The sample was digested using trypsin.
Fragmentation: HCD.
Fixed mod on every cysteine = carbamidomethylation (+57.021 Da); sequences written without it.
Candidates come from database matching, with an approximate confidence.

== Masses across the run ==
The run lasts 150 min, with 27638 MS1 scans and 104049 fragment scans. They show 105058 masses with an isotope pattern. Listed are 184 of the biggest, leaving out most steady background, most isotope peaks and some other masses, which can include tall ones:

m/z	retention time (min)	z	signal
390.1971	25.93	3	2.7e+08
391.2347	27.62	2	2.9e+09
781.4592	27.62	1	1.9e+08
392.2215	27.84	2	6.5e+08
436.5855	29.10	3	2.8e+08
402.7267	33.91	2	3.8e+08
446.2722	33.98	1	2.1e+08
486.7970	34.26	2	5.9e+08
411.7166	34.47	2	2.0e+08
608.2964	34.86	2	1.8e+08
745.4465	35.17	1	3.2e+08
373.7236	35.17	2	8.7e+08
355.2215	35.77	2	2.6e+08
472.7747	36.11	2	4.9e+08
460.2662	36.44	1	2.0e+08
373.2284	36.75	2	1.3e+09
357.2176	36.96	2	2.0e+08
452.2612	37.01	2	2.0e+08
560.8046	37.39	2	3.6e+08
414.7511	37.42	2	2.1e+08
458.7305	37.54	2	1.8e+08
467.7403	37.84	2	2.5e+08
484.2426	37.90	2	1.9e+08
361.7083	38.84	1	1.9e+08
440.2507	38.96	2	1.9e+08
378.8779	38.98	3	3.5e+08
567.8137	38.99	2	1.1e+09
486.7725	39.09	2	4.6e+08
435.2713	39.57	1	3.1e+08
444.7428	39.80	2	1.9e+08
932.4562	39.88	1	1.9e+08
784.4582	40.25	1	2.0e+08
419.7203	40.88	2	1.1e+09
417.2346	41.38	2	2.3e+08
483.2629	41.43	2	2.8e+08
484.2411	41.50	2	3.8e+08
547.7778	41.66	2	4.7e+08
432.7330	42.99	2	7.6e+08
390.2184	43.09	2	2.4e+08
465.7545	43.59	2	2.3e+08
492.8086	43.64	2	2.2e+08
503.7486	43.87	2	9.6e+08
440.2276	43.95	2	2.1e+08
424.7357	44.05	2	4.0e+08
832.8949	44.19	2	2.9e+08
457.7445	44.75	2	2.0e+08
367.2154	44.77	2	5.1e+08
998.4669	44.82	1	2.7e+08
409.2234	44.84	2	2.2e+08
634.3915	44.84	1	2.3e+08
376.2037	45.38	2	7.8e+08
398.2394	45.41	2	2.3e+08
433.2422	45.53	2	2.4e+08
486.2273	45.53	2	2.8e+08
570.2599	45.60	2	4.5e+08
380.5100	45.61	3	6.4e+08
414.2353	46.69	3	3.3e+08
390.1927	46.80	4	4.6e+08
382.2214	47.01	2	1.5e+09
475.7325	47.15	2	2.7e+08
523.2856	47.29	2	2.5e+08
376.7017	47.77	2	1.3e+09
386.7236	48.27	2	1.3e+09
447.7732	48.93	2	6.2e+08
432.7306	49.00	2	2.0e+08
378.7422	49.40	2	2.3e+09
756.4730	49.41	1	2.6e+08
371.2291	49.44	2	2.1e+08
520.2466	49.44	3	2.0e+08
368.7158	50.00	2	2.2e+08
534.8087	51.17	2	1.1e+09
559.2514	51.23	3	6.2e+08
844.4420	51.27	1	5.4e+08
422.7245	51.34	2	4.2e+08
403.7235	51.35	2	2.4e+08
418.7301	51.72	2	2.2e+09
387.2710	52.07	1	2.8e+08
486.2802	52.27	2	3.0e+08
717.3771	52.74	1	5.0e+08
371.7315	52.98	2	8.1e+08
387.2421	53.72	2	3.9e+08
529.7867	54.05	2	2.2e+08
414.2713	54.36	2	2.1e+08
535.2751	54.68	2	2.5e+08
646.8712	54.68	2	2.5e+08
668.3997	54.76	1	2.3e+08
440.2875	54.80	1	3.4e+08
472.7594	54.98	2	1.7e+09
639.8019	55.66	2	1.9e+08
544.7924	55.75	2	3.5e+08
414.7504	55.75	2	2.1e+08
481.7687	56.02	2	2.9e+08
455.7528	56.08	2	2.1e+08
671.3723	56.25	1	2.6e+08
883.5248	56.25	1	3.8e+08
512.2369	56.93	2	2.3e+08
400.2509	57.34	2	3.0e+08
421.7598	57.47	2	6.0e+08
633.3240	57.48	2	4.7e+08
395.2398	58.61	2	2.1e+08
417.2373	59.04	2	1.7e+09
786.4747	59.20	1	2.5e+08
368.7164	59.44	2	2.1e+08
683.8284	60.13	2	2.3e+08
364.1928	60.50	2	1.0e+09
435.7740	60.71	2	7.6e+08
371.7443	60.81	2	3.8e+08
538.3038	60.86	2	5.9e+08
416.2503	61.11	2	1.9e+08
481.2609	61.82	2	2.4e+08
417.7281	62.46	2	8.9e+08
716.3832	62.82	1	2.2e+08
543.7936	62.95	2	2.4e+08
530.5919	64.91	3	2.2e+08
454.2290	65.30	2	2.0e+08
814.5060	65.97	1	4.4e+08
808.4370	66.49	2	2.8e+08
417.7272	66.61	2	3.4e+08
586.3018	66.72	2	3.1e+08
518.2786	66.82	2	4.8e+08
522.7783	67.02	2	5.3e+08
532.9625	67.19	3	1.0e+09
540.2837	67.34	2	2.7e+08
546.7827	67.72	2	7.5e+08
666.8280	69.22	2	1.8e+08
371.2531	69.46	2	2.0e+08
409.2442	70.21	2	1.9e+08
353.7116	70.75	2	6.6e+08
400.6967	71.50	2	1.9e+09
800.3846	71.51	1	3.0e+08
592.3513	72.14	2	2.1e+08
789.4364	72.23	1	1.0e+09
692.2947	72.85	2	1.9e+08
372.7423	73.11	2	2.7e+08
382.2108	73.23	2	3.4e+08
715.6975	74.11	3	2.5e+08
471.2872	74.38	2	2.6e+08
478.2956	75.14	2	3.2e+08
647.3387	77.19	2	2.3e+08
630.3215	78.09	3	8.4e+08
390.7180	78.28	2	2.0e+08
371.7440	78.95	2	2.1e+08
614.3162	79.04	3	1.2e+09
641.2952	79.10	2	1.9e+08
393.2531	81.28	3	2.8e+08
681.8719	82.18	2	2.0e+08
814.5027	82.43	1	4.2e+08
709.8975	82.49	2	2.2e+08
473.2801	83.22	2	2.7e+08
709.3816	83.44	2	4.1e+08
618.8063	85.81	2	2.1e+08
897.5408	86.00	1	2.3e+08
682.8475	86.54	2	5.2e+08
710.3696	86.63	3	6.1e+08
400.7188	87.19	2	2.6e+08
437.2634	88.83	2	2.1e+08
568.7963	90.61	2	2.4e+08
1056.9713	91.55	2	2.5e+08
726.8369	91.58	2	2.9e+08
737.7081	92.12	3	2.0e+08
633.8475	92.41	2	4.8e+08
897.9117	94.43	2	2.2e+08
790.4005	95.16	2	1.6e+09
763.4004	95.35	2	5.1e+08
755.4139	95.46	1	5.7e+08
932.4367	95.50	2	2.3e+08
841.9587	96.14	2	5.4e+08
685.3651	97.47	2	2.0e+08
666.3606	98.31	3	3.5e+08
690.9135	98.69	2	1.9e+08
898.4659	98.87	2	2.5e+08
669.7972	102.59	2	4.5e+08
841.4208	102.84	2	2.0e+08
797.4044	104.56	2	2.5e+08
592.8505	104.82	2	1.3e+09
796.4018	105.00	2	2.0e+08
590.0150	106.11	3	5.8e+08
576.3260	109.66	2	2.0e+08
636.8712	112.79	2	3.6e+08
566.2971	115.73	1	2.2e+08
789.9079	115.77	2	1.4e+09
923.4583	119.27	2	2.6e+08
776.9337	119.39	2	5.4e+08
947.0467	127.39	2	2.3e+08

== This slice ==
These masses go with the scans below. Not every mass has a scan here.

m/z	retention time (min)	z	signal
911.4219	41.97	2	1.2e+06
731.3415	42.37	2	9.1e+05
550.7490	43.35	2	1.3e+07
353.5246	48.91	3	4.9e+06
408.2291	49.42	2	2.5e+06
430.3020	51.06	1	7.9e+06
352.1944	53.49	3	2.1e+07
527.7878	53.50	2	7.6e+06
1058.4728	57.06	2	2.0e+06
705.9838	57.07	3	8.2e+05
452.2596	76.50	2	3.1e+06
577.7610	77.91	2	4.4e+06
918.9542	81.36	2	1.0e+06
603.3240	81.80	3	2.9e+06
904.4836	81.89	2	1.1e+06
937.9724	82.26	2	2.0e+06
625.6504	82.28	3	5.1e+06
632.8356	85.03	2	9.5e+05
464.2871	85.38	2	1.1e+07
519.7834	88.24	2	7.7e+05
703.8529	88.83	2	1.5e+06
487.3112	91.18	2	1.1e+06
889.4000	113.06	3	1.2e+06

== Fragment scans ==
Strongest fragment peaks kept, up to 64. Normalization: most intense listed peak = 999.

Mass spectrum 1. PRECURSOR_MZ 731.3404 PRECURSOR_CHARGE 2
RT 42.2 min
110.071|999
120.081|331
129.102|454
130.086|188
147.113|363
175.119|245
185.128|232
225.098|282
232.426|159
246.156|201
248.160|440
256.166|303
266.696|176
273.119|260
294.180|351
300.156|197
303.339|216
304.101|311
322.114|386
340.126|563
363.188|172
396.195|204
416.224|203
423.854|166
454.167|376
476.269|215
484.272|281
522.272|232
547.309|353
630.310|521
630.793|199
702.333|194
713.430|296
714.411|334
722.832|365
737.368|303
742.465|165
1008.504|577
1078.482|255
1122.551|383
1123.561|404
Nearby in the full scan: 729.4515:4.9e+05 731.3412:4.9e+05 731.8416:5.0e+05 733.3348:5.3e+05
Sequence: DSHNGTINTNNFK (0.99)
Fragment matches: 110.071 immonium H; 1008.504 y9; 340.126 b3; 630.310 y11²⁺; 129.102 y1-H2O; 1123.561 y10 M+1; 322.114 b3-H2O; 1122.551 y10; 454.167 b4; 722.832 p-NH3²⁺; 147.113 y1; 294.180 y2; 120.081 immonium F; 737.368 y6; 225.098 int(SH); 273.119 int(NGT); 522.272 y4; 130.086 y1-NH3

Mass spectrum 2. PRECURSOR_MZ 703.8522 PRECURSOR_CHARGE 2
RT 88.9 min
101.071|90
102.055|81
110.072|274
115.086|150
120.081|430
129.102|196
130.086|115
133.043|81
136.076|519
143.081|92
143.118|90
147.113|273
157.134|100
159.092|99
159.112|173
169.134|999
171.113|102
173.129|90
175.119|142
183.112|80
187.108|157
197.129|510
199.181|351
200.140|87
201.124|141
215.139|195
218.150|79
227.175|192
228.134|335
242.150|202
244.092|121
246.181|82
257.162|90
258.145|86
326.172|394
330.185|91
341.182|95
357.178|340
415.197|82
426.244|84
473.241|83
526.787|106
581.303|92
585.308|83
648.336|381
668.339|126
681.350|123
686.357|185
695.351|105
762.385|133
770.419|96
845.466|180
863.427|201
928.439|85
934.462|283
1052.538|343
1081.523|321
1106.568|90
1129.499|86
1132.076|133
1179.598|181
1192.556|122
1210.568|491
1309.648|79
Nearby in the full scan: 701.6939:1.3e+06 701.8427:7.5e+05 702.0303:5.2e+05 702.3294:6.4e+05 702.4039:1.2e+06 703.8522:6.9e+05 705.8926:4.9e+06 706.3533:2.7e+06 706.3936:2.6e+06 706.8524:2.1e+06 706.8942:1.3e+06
Sequence: PVEFATNPFGEAK (0.99)
Fragment matches: 169.134 a2; 197.129 b2; 1210.568 y11; 120.081 immonium F; 326.172 b3; 648.336 y6; 1081.523 y10; 934.462 y9; 147.113 y1; 863.427 y8; 129.102 y1-H2O; 201.124 y2-NH3; 762.385 y7; 1192.556 y11-H2O; 130.086 y1-NH3; 200.140 y2-H2O; 473.241 b4; 102.055 immonium E; 1309.648 y12; 218.150 y2

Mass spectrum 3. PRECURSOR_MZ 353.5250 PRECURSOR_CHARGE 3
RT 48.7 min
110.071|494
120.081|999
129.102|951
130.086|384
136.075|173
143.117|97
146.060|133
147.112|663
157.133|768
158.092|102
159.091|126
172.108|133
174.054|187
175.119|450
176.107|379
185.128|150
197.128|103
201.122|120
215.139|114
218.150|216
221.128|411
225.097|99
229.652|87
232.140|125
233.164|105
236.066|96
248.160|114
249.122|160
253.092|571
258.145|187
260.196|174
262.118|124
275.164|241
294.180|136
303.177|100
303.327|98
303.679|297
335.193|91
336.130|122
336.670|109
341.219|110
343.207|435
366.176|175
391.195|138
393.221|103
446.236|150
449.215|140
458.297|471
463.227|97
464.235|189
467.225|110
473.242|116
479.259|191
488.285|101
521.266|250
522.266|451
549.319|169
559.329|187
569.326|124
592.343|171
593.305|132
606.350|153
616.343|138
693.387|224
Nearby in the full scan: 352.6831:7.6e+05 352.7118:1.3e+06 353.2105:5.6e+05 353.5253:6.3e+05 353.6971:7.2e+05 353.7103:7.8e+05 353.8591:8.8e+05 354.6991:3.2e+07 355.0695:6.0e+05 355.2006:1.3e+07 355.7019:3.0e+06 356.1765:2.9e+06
Sequence: IDHTIAW(+3.99)AK (0.90)
Fragment matches: 129.102 y1-H2O; 147.112 y1; 110.071 immonium H; 130.086 y1-NH3; 693.387 y6; 218.150 y2; 479.259 y4; 464.235 y8-H2O²⁺; 366.176 b3; 592.343 y5; 446.236 int(IAW(+3.99)A); 449.215 b4-H2O; 391.195 y3-NH3; 159.091 immonium W; 201.122 a2; 473.242 y8²⁺; 467.225 b4

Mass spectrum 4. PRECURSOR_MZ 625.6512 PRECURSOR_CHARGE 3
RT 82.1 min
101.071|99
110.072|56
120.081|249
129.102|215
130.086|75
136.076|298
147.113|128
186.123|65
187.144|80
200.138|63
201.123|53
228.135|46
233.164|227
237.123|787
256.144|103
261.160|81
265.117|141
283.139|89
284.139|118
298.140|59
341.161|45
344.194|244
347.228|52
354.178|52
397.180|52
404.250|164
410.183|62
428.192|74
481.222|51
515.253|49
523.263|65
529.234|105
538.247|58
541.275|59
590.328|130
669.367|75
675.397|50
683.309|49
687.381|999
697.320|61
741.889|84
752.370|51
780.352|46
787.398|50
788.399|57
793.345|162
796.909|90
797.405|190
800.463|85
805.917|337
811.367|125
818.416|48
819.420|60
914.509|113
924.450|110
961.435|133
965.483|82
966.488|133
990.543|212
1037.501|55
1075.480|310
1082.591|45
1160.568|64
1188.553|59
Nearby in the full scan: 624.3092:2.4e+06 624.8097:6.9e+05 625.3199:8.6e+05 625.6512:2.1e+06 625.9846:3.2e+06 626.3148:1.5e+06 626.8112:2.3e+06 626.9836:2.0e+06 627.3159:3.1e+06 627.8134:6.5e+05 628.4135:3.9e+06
Sequence: TYQERDPANLPWGSLK (0.99)
Fragment matches: 687.381 y6; 237.123 a2; 805.917 y14²⁺; 1075.480 b9; 136.076 immonium Y; 344.194 y6²⁺; 129.102 y1-H2O; 797.405 y14-NH3²⁺; 404.250 y4; 793.345 b6; 265.117 b2; 961.435 b8; 590.328 y5; 147.113 y1; 284.139 int(PW); 914.509 y8; 529.234 b9-H2O²⁺; 256.144 int(PW-CO); 101.071 immonium Q; 796.909 y14-H2O²⁺; 283.139 int(PAN); 800.463 y7; 741.889 y13²⁺; 130.086 y1-NH3; 669.367 y6-H2O; 428.192 int(PWGS); 1160.568 a10; 200.138 int(NL-CO); 541.275 int(PWGSL); 1188.553 b10; 538.247 b9²⁺; 201.123 int(SL); 397.180 b6²⁺; 347.228 y3; 481.222 b8²⁺; 228.135 int(NL); 1082.591 y10; 341.161 int(PWG)

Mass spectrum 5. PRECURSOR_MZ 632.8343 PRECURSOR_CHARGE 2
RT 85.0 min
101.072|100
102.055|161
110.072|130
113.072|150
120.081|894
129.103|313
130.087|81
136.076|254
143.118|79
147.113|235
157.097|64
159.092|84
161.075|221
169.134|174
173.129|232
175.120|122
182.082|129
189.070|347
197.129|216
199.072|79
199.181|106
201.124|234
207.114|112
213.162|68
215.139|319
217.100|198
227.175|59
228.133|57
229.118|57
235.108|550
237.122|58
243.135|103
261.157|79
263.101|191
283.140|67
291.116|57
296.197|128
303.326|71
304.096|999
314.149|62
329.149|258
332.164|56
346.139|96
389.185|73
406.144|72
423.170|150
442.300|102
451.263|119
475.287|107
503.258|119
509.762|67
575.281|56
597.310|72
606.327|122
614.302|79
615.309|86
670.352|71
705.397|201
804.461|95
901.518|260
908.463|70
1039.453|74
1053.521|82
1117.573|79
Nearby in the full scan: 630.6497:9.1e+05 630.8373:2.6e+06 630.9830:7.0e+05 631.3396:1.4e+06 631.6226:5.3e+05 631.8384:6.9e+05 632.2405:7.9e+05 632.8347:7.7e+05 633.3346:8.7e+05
Sequence: FSEPVVMTLNK (0.99)
Fragment matches: 120.081 immonium F; 235.108 b2; 129.103 y1-H2O; 901.518 y8; 147.113 y1; 705.397 y6; 217.100 b2-H2O; 102.055 immonium E; 296.197 int(PVV); 606.327 y5; 451.263 y8²⁺; 207.114 a2; 475.287 y4; 346.139 b3-H2O; 804.461 y7; 130.087 y1-NH3; 261.157 y2; 332.164 int(VMT)

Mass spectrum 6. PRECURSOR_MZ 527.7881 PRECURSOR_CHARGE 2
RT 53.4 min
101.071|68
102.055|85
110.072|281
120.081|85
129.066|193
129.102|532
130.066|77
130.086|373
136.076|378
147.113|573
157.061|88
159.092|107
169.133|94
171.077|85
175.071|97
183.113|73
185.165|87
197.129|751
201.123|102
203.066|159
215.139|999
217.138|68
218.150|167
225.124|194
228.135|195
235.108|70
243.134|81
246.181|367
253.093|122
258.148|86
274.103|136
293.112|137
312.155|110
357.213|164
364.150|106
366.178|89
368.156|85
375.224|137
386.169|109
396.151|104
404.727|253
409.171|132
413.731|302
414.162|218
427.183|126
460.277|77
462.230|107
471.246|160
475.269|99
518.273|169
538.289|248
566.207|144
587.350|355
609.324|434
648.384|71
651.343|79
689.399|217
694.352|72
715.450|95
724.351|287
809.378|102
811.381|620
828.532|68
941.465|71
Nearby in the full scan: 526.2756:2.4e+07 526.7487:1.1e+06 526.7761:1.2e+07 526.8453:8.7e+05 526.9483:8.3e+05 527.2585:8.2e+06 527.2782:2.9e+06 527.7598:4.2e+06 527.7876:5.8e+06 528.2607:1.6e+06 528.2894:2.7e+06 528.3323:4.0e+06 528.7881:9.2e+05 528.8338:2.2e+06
Relative to scan 3, the neutral mass is about 3.99 Da lighter. The peaks in common include scan 3's b3, y1 and y2. Moved by the same mass, divided by the ion's charge: that scan's y4 to 475.269, y6 to 689.399, y8²⁺ to 471.246.
Sequence: IDHTIAWAK (0.99)
Fragment matches: 147.113 y1; 129.102 y1-H2O; 130.086 y1-NH3; 413.731 y7²⁺; 110.072 immonium H; 404.727 y7-H2O²⁺; 689.399 y6; 218.150 y2; 471.246 y8²⁺; 159.092 immonium W; 201.123 a2; 475.269 y4; 366.178 b3; 651.343 b6

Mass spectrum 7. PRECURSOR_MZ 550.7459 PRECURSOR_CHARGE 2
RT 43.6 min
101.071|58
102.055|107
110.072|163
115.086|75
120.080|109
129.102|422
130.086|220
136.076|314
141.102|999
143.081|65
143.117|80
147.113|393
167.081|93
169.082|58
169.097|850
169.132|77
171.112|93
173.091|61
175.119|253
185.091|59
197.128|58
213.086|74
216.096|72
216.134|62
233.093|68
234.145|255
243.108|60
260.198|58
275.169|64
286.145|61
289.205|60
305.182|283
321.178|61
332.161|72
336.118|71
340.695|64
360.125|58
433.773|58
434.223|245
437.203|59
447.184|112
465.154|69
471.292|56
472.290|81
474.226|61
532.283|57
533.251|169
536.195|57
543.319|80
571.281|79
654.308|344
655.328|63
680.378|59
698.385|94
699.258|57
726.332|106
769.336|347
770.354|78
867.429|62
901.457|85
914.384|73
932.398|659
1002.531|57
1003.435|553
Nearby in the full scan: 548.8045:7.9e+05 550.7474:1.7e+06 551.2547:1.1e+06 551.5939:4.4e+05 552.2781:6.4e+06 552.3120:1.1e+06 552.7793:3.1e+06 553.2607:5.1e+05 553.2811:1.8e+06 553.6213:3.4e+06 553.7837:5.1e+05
Sequence: PAYDGYEASK (0.99)
Fragment matches: 141.102 a2; 169.097 b2; 932.398 y8; 1003.435 y9; 129.102 y1-H2O; 147.113 y1; 769.336 y7; 654.308 y6; 136.076 immonium Y; 305.182 y3; 234.145 y2; 434.223 y4; 130.086 y1-NH3; 447.184 b4; 102.055 immonium E; 914.384 y8-H2O; 332.161 b3; 336.118 int(YDG); 216.134 y2-H2O

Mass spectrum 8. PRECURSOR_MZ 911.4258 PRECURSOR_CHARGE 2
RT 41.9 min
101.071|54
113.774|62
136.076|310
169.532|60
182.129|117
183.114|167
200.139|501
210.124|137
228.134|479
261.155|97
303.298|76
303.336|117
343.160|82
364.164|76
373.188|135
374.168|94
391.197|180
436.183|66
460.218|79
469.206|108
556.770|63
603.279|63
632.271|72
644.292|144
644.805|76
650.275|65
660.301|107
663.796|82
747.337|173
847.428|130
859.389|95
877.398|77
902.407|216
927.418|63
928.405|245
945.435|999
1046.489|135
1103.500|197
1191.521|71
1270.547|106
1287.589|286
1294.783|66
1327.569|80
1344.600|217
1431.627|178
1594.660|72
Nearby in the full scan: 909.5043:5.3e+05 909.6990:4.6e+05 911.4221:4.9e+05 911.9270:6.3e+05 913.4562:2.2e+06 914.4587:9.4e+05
Sequence: QVYSGPSGTPTSGNNNNK (0.99)
Fragment matches: 945.435 y9; 200.139 a2; 228.134 b2; 136.076 immonium Y; 1287.589 y13; 928.405 y9-NH3; 1344.600 y14; 902.407 p-H2O²⁺; 1103.500 y11; 391.197 b3; 1431.627 y15; 747.337 y7; 644.292 y13²⁺; 210.124 b2-H2O; 373.188 b3-H2O; 1046.489 y10; 660.301 y6; 1270.547 y13-NH3; 261.155 y2; 859.389 b9-H2O; 374.168 b3-NH3; 663.796 y14-H2O²⁺; 343.160 int(PSGT); 1327.569 y14-NH3; 460.218 b4-H2O; 877.398 b9; 927.418 y9-H2O; 603.279 y5; 101.071 a1

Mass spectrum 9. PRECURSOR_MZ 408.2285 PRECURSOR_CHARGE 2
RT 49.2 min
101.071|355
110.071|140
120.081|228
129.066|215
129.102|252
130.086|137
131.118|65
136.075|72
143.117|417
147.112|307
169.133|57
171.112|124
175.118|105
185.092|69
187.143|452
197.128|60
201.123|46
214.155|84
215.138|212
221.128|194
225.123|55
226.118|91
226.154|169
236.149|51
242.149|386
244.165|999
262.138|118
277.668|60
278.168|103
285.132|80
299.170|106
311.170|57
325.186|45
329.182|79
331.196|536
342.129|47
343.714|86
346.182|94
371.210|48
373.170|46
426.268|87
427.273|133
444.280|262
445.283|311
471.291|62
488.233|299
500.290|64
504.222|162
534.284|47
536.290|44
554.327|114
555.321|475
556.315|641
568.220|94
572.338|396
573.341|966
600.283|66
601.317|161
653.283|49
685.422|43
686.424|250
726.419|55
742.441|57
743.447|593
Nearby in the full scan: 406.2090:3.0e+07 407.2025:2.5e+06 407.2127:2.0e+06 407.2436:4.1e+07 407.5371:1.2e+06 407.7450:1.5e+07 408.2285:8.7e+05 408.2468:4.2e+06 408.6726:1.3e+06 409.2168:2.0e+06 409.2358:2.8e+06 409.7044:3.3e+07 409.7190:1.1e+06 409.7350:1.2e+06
Sequence: TLIPEDK (0.40); else TLLPEDK (0.20); else something else (0.40)
These differ only by I and L, which have the same mass.
Fragment matches for the first candidate: 187.143 a2; 147.112 y1; 488.233 y4; 129.102 y1-H2O; 215.138 b2; 601.317 y5; 130.086 y1-NH3; 262.138 y2; 197.128 b2-H2O; 373.170 y3-H2O

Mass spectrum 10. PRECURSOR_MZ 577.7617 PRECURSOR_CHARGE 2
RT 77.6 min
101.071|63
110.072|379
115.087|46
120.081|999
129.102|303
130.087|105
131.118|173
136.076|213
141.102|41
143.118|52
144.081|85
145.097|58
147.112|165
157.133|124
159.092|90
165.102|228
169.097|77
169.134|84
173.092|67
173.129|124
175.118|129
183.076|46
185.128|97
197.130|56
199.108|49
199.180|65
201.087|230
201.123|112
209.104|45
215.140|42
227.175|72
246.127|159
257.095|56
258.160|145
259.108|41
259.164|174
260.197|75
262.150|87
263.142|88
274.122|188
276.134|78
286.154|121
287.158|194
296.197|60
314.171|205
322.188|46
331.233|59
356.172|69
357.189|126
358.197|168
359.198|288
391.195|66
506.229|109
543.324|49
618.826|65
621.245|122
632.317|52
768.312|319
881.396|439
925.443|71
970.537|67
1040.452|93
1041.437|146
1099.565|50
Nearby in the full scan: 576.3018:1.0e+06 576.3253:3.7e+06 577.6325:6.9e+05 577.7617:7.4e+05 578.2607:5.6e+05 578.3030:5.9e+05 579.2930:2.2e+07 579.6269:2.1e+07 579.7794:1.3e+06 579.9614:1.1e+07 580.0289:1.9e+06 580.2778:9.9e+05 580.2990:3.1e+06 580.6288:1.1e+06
Sequence: ICLFDDESR (0.99)
Fragment matches: 120.081 immonium F; 881.396 y7; 768.312 y6; 274.122 b2; 246.127 a2; 1041.437 y8; 175.118 y1; 621.245 y5; 506.229 y4; 262.150 y2; 391.195 y3

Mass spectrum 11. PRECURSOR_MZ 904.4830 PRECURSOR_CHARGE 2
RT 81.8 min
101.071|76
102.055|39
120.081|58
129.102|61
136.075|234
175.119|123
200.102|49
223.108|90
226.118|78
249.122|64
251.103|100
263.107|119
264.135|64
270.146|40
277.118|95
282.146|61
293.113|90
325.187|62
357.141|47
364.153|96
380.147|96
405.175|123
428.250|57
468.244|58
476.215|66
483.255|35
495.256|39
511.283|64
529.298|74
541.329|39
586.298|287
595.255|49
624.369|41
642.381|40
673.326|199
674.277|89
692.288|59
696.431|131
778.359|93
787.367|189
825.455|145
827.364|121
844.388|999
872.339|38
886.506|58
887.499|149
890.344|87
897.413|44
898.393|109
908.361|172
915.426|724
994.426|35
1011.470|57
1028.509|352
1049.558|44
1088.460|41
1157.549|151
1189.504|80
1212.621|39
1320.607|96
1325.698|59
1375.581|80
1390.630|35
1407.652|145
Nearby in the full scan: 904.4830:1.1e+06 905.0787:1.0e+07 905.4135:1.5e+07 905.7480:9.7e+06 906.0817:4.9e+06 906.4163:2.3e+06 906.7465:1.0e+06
Sequence: SAPQVLYSHEPPLELK (0.55); else something else (0.45)
Fragment matches: 136.075 immonium Y; 825.455 y14²⁺; 696.431 y6; 101.071 immonium Q; 129.102 y1-H2O; 1325.698 y11; 1049.558 y9; 1212.621 y10; 102.055 immonium E; 483.255 b5

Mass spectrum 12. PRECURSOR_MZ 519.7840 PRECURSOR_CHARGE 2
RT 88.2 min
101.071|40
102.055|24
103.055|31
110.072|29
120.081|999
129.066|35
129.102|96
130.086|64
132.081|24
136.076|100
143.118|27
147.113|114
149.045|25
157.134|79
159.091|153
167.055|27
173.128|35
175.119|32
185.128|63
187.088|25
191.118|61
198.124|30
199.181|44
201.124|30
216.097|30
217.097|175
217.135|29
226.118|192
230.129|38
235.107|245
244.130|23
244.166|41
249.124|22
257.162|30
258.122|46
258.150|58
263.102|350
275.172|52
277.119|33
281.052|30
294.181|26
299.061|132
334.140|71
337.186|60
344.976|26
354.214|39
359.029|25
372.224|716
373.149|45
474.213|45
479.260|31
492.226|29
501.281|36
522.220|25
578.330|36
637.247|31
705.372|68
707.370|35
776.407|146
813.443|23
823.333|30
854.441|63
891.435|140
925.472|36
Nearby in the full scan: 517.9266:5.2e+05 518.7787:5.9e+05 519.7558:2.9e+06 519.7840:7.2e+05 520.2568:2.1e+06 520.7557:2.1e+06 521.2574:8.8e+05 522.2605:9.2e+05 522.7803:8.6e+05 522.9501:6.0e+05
Sequence: IAFEVANFK (0.99)
Fragment matches: 120.081 immonium F; 147.113 y1; 129.102 y1-H2O; 157.134 a2; 130.086 y1-NH3; 185.128 b2; 854.441 y7; 925.472 y8; 578.330 y5; 707.370 y6; 479.260 y4; 294.181 y2; 102.055 immonium E

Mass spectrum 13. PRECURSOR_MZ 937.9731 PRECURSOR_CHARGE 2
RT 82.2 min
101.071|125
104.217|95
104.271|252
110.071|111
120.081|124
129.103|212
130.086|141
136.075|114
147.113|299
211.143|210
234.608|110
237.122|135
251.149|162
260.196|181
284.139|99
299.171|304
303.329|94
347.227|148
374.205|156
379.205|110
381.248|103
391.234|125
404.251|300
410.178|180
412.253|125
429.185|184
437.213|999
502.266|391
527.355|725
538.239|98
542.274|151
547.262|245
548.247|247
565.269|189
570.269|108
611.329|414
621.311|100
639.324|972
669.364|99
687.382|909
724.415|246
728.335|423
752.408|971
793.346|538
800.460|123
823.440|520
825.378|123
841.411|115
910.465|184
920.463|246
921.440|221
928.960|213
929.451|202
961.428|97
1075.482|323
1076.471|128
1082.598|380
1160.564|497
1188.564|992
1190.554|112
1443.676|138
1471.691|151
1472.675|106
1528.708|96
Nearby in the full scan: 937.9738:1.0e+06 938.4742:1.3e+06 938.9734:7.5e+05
Same neutral mass as scan 4, in a different charge state and at about the same time. The peaks in common include scan 4's b9²⁺, b10, y1, y3, y4, y6, y7 and y10.
Sequence: TYQERDPANLPWGSLK (0.99)
Fragment matches: 1188.564 b10; 687.382 y6; 793.346 b6; 1160.564 a10; 1082.598 y10; 1075.482 b9; 299.171 int(ANL); 404.251 y4; 147.113 y1; 928.960 p-H2O²⁺; 129.103 y1-H2O; 929.451 p-NH3²⁺; 260.196 y2; 1471.691 b12; 347.227 y3; 130.086 y1-NH3; 237.122 a2; 101.071 immonium Q; 800.460 y7; 136.075 immonium Y; 669.364 y6-H2O; 538.239 b9²⁺; 961.428 b8; 1528.708 b13

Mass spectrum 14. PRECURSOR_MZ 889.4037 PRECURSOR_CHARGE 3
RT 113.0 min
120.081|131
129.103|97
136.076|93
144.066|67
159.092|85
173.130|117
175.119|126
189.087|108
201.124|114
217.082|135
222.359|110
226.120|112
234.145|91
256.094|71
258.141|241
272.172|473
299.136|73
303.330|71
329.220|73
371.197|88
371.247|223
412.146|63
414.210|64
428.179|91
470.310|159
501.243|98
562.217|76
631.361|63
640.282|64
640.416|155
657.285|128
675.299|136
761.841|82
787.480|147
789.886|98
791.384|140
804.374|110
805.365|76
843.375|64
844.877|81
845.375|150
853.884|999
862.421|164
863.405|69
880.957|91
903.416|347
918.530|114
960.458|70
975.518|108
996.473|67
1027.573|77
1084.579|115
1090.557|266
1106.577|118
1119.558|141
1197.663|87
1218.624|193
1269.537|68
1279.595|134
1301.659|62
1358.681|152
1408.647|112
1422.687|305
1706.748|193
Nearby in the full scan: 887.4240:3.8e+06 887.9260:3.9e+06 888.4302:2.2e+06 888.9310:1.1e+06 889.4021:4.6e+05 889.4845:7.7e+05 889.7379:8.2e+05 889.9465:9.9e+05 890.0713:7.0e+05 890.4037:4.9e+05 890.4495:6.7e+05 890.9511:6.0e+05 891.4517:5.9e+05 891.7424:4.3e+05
Sequence: DTGSSNLWVPSNECGSLACFLHSK (0.99)
Fragment matches: 853.884 y15²⁺; 903.416 y16²⁺; 1706.748 y15; 862.421 y7; 845.375 y15-NH3²⁺; 1119.558 y10; 791.384 y6; 675.299 b7; 217.082 b2; 1279.595 y11; 120.081 immonium F; 657.285 b7-H2O; 173.130 int(SL-CO); 201.124 int(SL); 1408.647 y12; 189.087 a2; 975.518 y8; 501.243 int(SNLW); 129.103 y1-H2O; 234.145 y2; 428.179 int(PSNE); 371.197 y3; 159.092 immonium W; 761.841 y13²⁺; 844.877 y15-H2O²⁺; 562.217 b6; 805.365 y14²⁺; 299.136 int(PSN); 256.094 b3-H2O; 960.458 b9; 996.473 y17²⁺; 843.375 b8-H2O; 631.361 y5

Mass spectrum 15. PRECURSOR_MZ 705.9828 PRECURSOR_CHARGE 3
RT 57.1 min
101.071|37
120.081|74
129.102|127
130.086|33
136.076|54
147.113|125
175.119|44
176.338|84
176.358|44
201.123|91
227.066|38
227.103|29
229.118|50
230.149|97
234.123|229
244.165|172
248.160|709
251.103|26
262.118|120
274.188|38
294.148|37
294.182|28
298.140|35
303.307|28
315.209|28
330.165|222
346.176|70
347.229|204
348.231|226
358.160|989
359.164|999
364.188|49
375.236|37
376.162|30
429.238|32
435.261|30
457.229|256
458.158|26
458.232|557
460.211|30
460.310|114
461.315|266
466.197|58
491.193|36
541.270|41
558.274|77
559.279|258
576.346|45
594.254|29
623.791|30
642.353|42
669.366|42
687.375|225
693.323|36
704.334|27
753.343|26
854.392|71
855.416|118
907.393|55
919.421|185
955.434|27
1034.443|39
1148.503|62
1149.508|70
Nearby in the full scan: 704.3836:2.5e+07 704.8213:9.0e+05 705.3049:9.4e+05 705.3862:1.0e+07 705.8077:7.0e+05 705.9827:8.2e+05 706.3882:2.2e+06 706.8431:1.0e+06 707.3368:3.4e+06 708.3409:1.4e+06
Sequence: IDSVQADSGSNSTTEQSDFK (0.90)
Fragment matches: 129.102 y1-H2O; 147.113 y1; 201.123 a2; 120.081 immonium F; 854.392 y7; 229.118 b2; 101.071 immonium Q; 298.140 b3-H2O; 130.086 y1-NH3; 294.182 y2; 955.434 y8; 753.343 y6

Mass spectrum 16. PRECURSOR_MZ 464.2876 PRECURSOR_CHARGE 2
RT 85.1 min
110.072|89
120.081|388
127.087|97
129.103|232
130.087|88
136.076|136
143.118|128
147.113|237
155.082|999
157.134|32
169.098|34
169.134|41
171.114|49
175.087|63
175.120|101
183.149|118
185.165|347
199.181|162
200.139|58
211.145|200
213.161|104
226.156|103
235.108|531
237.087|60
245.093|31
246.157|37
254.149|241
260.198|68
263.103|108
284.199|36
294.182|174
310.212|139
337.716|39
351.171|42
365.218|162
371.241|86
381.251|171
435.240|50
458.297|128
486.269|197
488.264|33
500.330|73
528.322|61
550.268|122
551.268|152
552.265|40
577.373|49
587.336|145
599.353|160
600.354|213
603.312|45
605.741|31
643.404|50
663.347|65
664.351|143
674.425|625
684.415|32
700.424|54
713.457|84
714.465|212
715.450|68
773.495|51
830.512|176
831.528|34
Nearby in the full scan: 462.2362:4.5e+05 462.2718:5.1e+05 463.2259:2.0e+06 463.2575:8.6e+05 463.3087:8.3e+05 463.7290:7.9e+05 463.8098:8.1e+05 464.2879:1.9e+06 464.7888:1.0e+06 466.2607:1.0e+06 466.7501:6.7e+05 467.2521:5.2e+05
Sequence: PGVPLVAFK (0.99)
Fragment matches: 155.082 b2; 674.425 y6; 120.081 immonium F; 254.149 b3; 147.113 y1; 129.103 y1-H2O; 830.512 y8; 294.182 y2; 381.251 int(PLVA); 365.218 y3; 310.212 int(VPL); 226.156 a3; 127.087 a2; 130.087 y1-NH3; 528.322 int(PLVAF); 773.495 y7; 577.373 y5; 337.716 y6²⁺; 284.199 int(LVA)

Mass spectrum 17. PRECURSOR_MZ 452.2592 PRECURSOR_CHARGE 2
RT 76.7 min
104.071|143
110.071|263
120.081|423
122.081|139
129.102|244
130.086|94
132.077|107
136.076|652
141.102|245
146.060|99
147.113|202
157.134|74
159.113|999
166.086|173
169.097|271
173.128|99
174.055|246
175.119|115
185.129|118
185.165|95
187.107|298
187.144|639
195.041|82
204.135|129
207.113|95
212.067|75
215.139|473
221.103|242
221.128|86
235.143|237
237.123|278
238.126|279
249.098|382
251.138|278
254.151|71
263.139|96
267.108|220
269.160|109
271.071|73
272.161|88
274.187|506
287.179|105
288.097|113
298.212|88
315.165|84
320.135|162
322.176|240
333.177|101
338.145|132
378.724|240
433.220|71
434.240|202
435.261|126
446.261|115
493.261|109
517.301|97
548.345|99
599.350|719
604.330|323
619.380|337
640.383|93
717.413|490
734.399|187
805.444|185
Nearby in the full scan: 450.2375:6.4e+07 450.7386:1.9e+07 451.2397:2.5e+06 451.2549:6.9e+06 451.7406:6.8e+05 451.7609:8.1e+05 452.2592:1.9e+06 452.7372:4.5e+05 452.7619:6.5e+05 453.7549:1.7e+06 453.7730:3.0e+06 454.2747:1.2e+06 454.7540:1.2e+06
Sequence: SVLSALEGK (0.99)
Fragment matches: 159.113 a2; 717.413 y7; 604.330 y6; 187.107 b2; 169.097 b2-H2O; 129.102 y1-H2O; 147.113 y1; 204.135 y2; 446.261 y4; 333.177 y3; 517.301 y5; 130.086 y1-NH3; 272.161 int(LSA); 315.165 y3-H2O; 254.151 int(LSA-H2O)

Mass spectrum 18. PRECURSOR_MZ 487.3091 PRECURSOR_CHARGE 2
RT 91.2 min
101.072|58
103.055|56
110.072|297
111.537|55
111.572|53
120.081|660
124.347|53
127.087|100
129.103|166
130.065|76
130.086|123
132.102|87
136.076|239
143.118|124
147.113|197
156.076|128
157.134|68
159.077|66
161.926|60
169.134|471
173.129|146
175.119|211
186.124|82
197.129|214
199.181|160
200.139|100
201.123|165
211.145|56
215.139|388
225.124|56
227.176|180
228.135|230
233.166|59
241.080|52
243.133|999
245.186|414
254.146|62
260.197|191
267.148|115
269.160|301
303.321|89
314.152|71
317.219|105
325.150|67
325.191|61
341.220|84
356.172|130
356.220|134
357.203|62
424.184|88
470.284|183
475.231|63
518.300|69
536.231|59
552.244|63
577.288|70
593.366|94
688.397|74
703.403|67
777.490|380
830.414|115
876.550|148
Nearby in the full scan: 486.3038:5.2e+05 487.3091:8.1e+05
Sequence: PVALYLGLK (0.99)
Fragment matches: 169.134 a2; 777.490 y7; 136.076 immonium Y; 197.129 b2; 147.113 y1; 260.197 y2; 129.103 y1-H2O; 876.550 y8; 130.086 y1-NH3; 317.219 y3; 593.366 y5

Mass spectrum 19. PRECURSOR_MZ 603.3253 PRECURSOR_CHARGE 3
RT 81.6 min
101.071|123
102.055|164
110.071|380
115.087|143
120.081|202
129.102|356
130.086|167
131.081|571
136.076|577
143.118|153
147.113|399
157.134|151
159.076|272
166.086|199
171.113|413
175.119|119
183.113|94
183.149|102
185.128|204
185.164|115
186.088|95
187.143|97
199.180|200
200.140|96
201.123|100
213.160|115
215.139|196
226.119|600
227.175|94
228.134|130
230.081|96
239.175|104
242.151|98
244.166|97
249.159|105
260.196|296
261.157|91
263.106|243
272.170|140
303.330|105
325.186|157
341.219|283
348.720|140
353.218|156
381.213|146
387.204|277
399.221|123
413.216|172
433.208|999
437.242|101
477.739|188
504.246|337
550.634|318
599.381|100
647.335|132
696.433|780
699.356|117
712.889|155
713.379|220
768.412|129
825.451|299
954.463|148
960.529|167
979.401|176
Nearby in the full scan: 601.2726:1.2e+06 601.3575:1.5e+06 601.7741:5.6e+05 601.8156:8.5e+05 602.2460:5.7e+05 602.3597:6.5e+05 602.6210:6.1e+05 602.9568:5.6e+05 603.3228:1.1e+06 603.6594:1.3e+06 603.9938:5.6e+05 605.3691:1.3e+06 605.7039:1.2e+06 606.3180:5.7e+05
Sequence: SAPQVLYSHEPPLELK (0.85); else something else (0.15)
Fragment matches: 696.433 y6; 136.076 immonium Y; 131.081 a2; 147.113 y1; 110.071 immonium H; 129.102 y1-H2O; 550.634 y14³⁺; 825.451 y14²⁺; 260.196 y2; 341.219 int(QVL); 159.076 b2; 130.086 y1-NH3; 102.055 immonium E; 325.186 int(PQV); 712.889 y12²⁺; 348.720 y6²⁺; 228.134 a3; 768.412 y13-NH3²⁺; 101.071 immonium Q; 437.242 int(EPPL); 599.381 y5

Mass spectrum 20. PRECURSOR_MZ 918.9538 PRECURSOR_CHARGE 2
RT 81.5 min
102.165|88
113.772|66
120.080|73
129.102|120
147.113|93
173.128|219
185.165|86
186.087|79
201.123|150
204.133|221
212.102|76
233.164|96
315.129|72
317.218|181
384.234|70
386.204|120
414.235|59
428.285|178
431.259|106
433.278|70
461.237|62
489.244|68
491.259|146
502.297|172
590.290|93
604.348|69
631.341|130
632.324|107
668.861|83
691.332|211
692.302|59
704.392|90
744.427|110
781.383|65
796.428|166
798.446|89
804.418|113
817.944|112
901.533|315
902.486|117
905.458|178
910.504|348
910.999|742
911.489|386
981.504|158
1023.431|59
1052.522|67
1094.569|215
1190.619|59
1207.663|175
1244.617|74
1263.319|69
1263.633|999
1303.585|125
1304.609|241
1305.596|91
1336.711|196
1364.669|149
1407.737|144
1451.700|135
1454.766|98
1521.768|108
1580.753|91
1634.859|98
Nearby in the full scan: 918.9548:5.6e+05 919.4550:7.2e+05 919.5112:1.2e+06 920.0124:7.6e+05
Sequence: SLGQSTPNFTLTTGQER (0.99)
Fragment matches: 1263.633 y11; 173.128 a2; 691.332 y6; 905.458 y8; 201.123 b2; 1364.669 y12; 1451.700 y13; 386.204 b4; 804.418 y7; 632.324 y11²⁺; 590.290 y5; 120.080 immonium F; 315.129 int(GQE); 489.244 y4; 1052.522 y9; 781.383 y14-H2O²⁺

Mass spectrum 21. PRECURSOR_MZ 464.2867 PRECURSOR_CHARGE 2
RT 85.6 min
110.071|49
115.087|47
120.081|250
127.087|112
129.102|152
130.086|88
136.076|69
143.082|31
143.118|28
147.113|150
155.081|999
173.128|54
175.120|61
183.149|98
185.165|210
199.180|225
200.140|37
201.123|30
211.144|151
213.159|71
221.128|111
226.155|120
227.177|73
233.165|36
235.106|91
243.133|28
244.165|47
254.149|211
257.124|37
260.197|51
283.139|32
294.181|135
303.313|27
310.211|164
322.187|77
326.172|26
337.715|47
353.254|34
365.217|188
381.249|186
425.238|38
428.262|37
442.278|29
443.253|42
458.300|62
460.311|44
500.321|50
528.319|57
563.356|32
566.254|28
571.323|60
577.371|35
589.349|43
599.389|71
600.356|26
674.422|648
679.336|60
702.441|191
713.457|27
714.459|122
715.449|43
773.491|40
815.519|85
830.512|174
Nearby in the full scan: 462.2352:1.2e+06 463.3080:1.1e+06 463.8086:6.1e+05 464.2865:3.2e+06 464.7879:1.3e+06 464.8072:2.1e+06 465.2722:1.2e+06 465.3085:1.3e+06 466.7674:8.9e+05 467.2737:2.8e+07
The same precursor as scan 16. Shared peaks include that scan's y1, y2, y3, y5, y6, y6²⁺, y7 and y8.
Sequence: PGVPLVAFK (0.99)
Fragment matches: 155.081 b2; 674.422 y6; 120.081 immonium F; 254.149 b3; 185.165 int(LV-CO); 365.217 y3; 381.249 int(PLVA); 830.512 y8; 310.211 int(VPL); 129.102 y1-H2O; 211.144 int(PL); 147.113 y1; 294.181 y2; 226.155 a3; 127.087 a2; 183.149 int(PL-CO); 130.086 y1-NH3; 213.159 int(LV); 528.319 int(PLVAF); 337.715 y6²⁺; 773.491 y7; 577.371 y5; 563.356 b6

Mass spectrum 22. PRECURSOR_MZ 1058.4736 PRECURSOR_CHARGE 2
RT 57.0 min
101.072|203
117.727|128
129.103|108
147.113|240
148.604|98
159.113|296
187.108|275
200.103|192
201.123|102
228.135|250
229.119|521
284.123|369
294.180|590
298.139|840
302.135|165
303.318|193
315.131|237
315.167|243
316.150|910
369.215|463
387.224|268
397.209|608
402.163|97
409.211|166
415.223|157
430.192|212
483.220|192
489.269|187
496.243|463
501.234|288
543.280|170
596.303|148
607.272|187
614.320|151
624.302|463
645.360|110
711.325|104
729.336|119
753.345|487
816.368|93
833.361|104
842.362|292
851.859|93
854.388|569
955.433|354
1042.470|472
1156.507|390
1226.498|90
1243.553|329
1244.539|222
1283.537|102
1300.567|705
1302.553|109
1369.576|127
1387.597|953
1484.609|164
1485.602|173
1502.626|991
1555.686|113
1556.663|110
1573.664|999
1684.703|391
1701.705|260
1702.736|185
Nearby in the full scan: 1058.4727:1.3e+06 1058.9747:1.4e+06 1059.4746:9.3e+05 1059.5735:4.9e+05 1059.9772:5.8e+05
The same neutral mass as scan 15, at another charge and at about the same time. Shared peaks include that scan's b2, y1, y2, y6, y7 and y8.
Sequence: IDSVQADSGSNSTTEQSDFK (0.99)
Fragment matches: 1573.664 y15; 1502.626 y14; 1387.597 y13; 316.150 b3; 298.139 b3-H2O; 1300.567 y12; 397.209 b4-H2O; 294.180 y2; 854.388 y7; 229.119 b2; 753.345 y6; 1042.470 y9; 624.302 y5; 496.243 y4; 1684.703 y16-NH3; 1156.507 y10; 284.123 int(DSV-H2O); 955.433 y8; 1243.553 y11; 159.113 int(SV-CO); 842.362 y16-H2O²⁺; 187.108 int(SV); 387.224 a4; 1701.705 y16; 228.135 int(VQ); 315.167 int(SVQ); 147.113 y1; 315.131 int(QAD); 1244.539 b13-H2O; 430.192 int(DSVQ); 101.072 immonium Q; 200.103 int(QA); 607.272 y5-NH3; 1485.602 y14-NH3; 543.280 b5; 409.211 y3; 302.135 int(DSV); 1484.609 y14-H2O; 415.223 b4; 614.320 b6; 596.303 b6-H2O; 1369.576 y13-H2O; 729.336 b7; 1556.663 y15-NH3; 129.103 y1-H2O; 711.325 b7-H2O; 201.123 a2; 1283.537 y12-NH3; 402.163 int(QADS); 816.368 b8; 1226.498 y11-NH3

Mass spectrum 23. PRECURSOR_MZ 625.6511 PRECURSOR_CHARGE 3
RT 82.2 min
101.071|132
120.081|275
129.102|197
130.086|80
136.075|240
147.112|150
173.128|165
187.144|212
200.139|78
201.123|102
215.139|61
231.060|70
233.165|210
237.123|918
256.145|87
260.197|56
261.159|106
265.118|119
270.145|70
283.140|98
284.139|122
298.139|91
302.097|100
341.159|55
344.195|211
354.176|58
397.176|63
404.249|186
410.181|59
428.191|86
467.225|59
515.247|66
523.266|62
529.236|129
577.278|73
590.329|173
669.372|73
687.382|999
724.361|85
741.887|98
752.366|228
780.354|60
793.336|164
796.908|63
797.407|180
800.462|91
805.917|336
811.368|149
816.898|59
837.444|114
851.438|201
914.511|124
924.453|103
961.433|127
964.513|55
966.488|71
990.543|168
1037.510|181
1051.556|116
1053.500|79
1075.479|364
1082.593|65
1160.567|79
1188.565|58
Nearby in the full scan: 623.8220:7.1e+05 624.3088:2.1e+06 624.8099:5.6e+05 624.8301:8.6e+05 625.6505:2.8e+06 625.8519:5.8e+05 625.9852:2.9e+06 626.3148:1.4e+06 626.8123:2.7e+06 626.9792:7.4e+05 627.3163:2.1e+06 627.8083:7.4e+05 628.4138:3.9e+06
Same neutral mass as scan 13, in a different charge state and at about the same time. Recurring here: that scan's b9, b10, y1, y2, y4, y6, y7 and y10.
Sequence: TYQERDPANLPWGSLK (0.99)
Fragment matches: 687.382 y6; 237.123 a2; 1075.479 b9; 805.917 y14²⁺; 136.075 immonium Y; 344.195 y6²⁺; 129.102 y1-H2O; 404.249 y4; 797.407 y14-NH3²⁺; 590.329 y5; 173.128 int(SL-CO); 793.336 b6; 147.112 y1; 101.071 immonium Q; 529.236 b9-H2O²⁺; 961.433 b8; 914.511 y8; 284.139 int(PW); 265.118 b2; 201.123 int(SL); 741.887 y13²⁺; 283.140 int(PAN); 800.462 y7; 256.145 int(PW-CO); 428.191 int(PWGS); 130.086 y1-NH3; 1160.567 a10; 669.372 y6-H2O; 1082.593 y10; 796.908 y14-H2O²⁺; 397.176 b6²⁺; 1188.565 b10; 260.197 y2; 341.159 int(PWG)

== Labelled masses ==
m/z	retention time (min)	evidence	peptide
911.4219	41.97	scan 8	QVYSGPSGTPTSGNNNNK
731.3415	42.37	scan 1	DSHNGTINTNNFK
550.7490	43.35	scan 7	PAYDGYEASK
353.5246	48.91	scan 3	IDHTIAW(+3.99)AK
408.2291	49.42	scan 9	TLIPEDK (only a guess)
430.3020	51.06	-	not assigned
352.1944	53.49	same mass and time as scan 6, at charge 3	IDHTIAWAK
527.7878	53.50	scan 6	IDHTIAWAK
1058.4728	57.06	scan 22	IDSVQADSGSNSTTEQSDFK
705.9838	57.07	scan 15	IDSVQADSGSNSTTEQSDFK
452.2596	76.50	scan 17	SVLSALEGK
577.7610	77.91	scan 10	ICLFDDESR
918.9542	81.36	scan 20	SLGQSTPNFTLTTGQER
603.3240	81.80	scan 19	SAPQVLYSHEPPLELK
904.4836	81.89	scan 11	SAPQVLYSHEPPLELK (uncertain)
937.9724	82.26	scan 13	TYQERDPANLPWGSLK
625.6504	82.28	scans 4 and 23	TYQERDPANLPWGSLK
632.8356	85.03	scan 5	FSEPVVMTLNK
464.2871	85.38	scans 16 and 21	PGVPLVAFK
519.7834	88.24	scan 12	IAFEVANFK
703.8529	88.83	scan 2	PVEFATNPFGEAK
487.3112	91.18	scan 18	PVALYLGLK
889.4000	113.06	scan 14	DTGSSNLWVPSNECGSLACFLHSK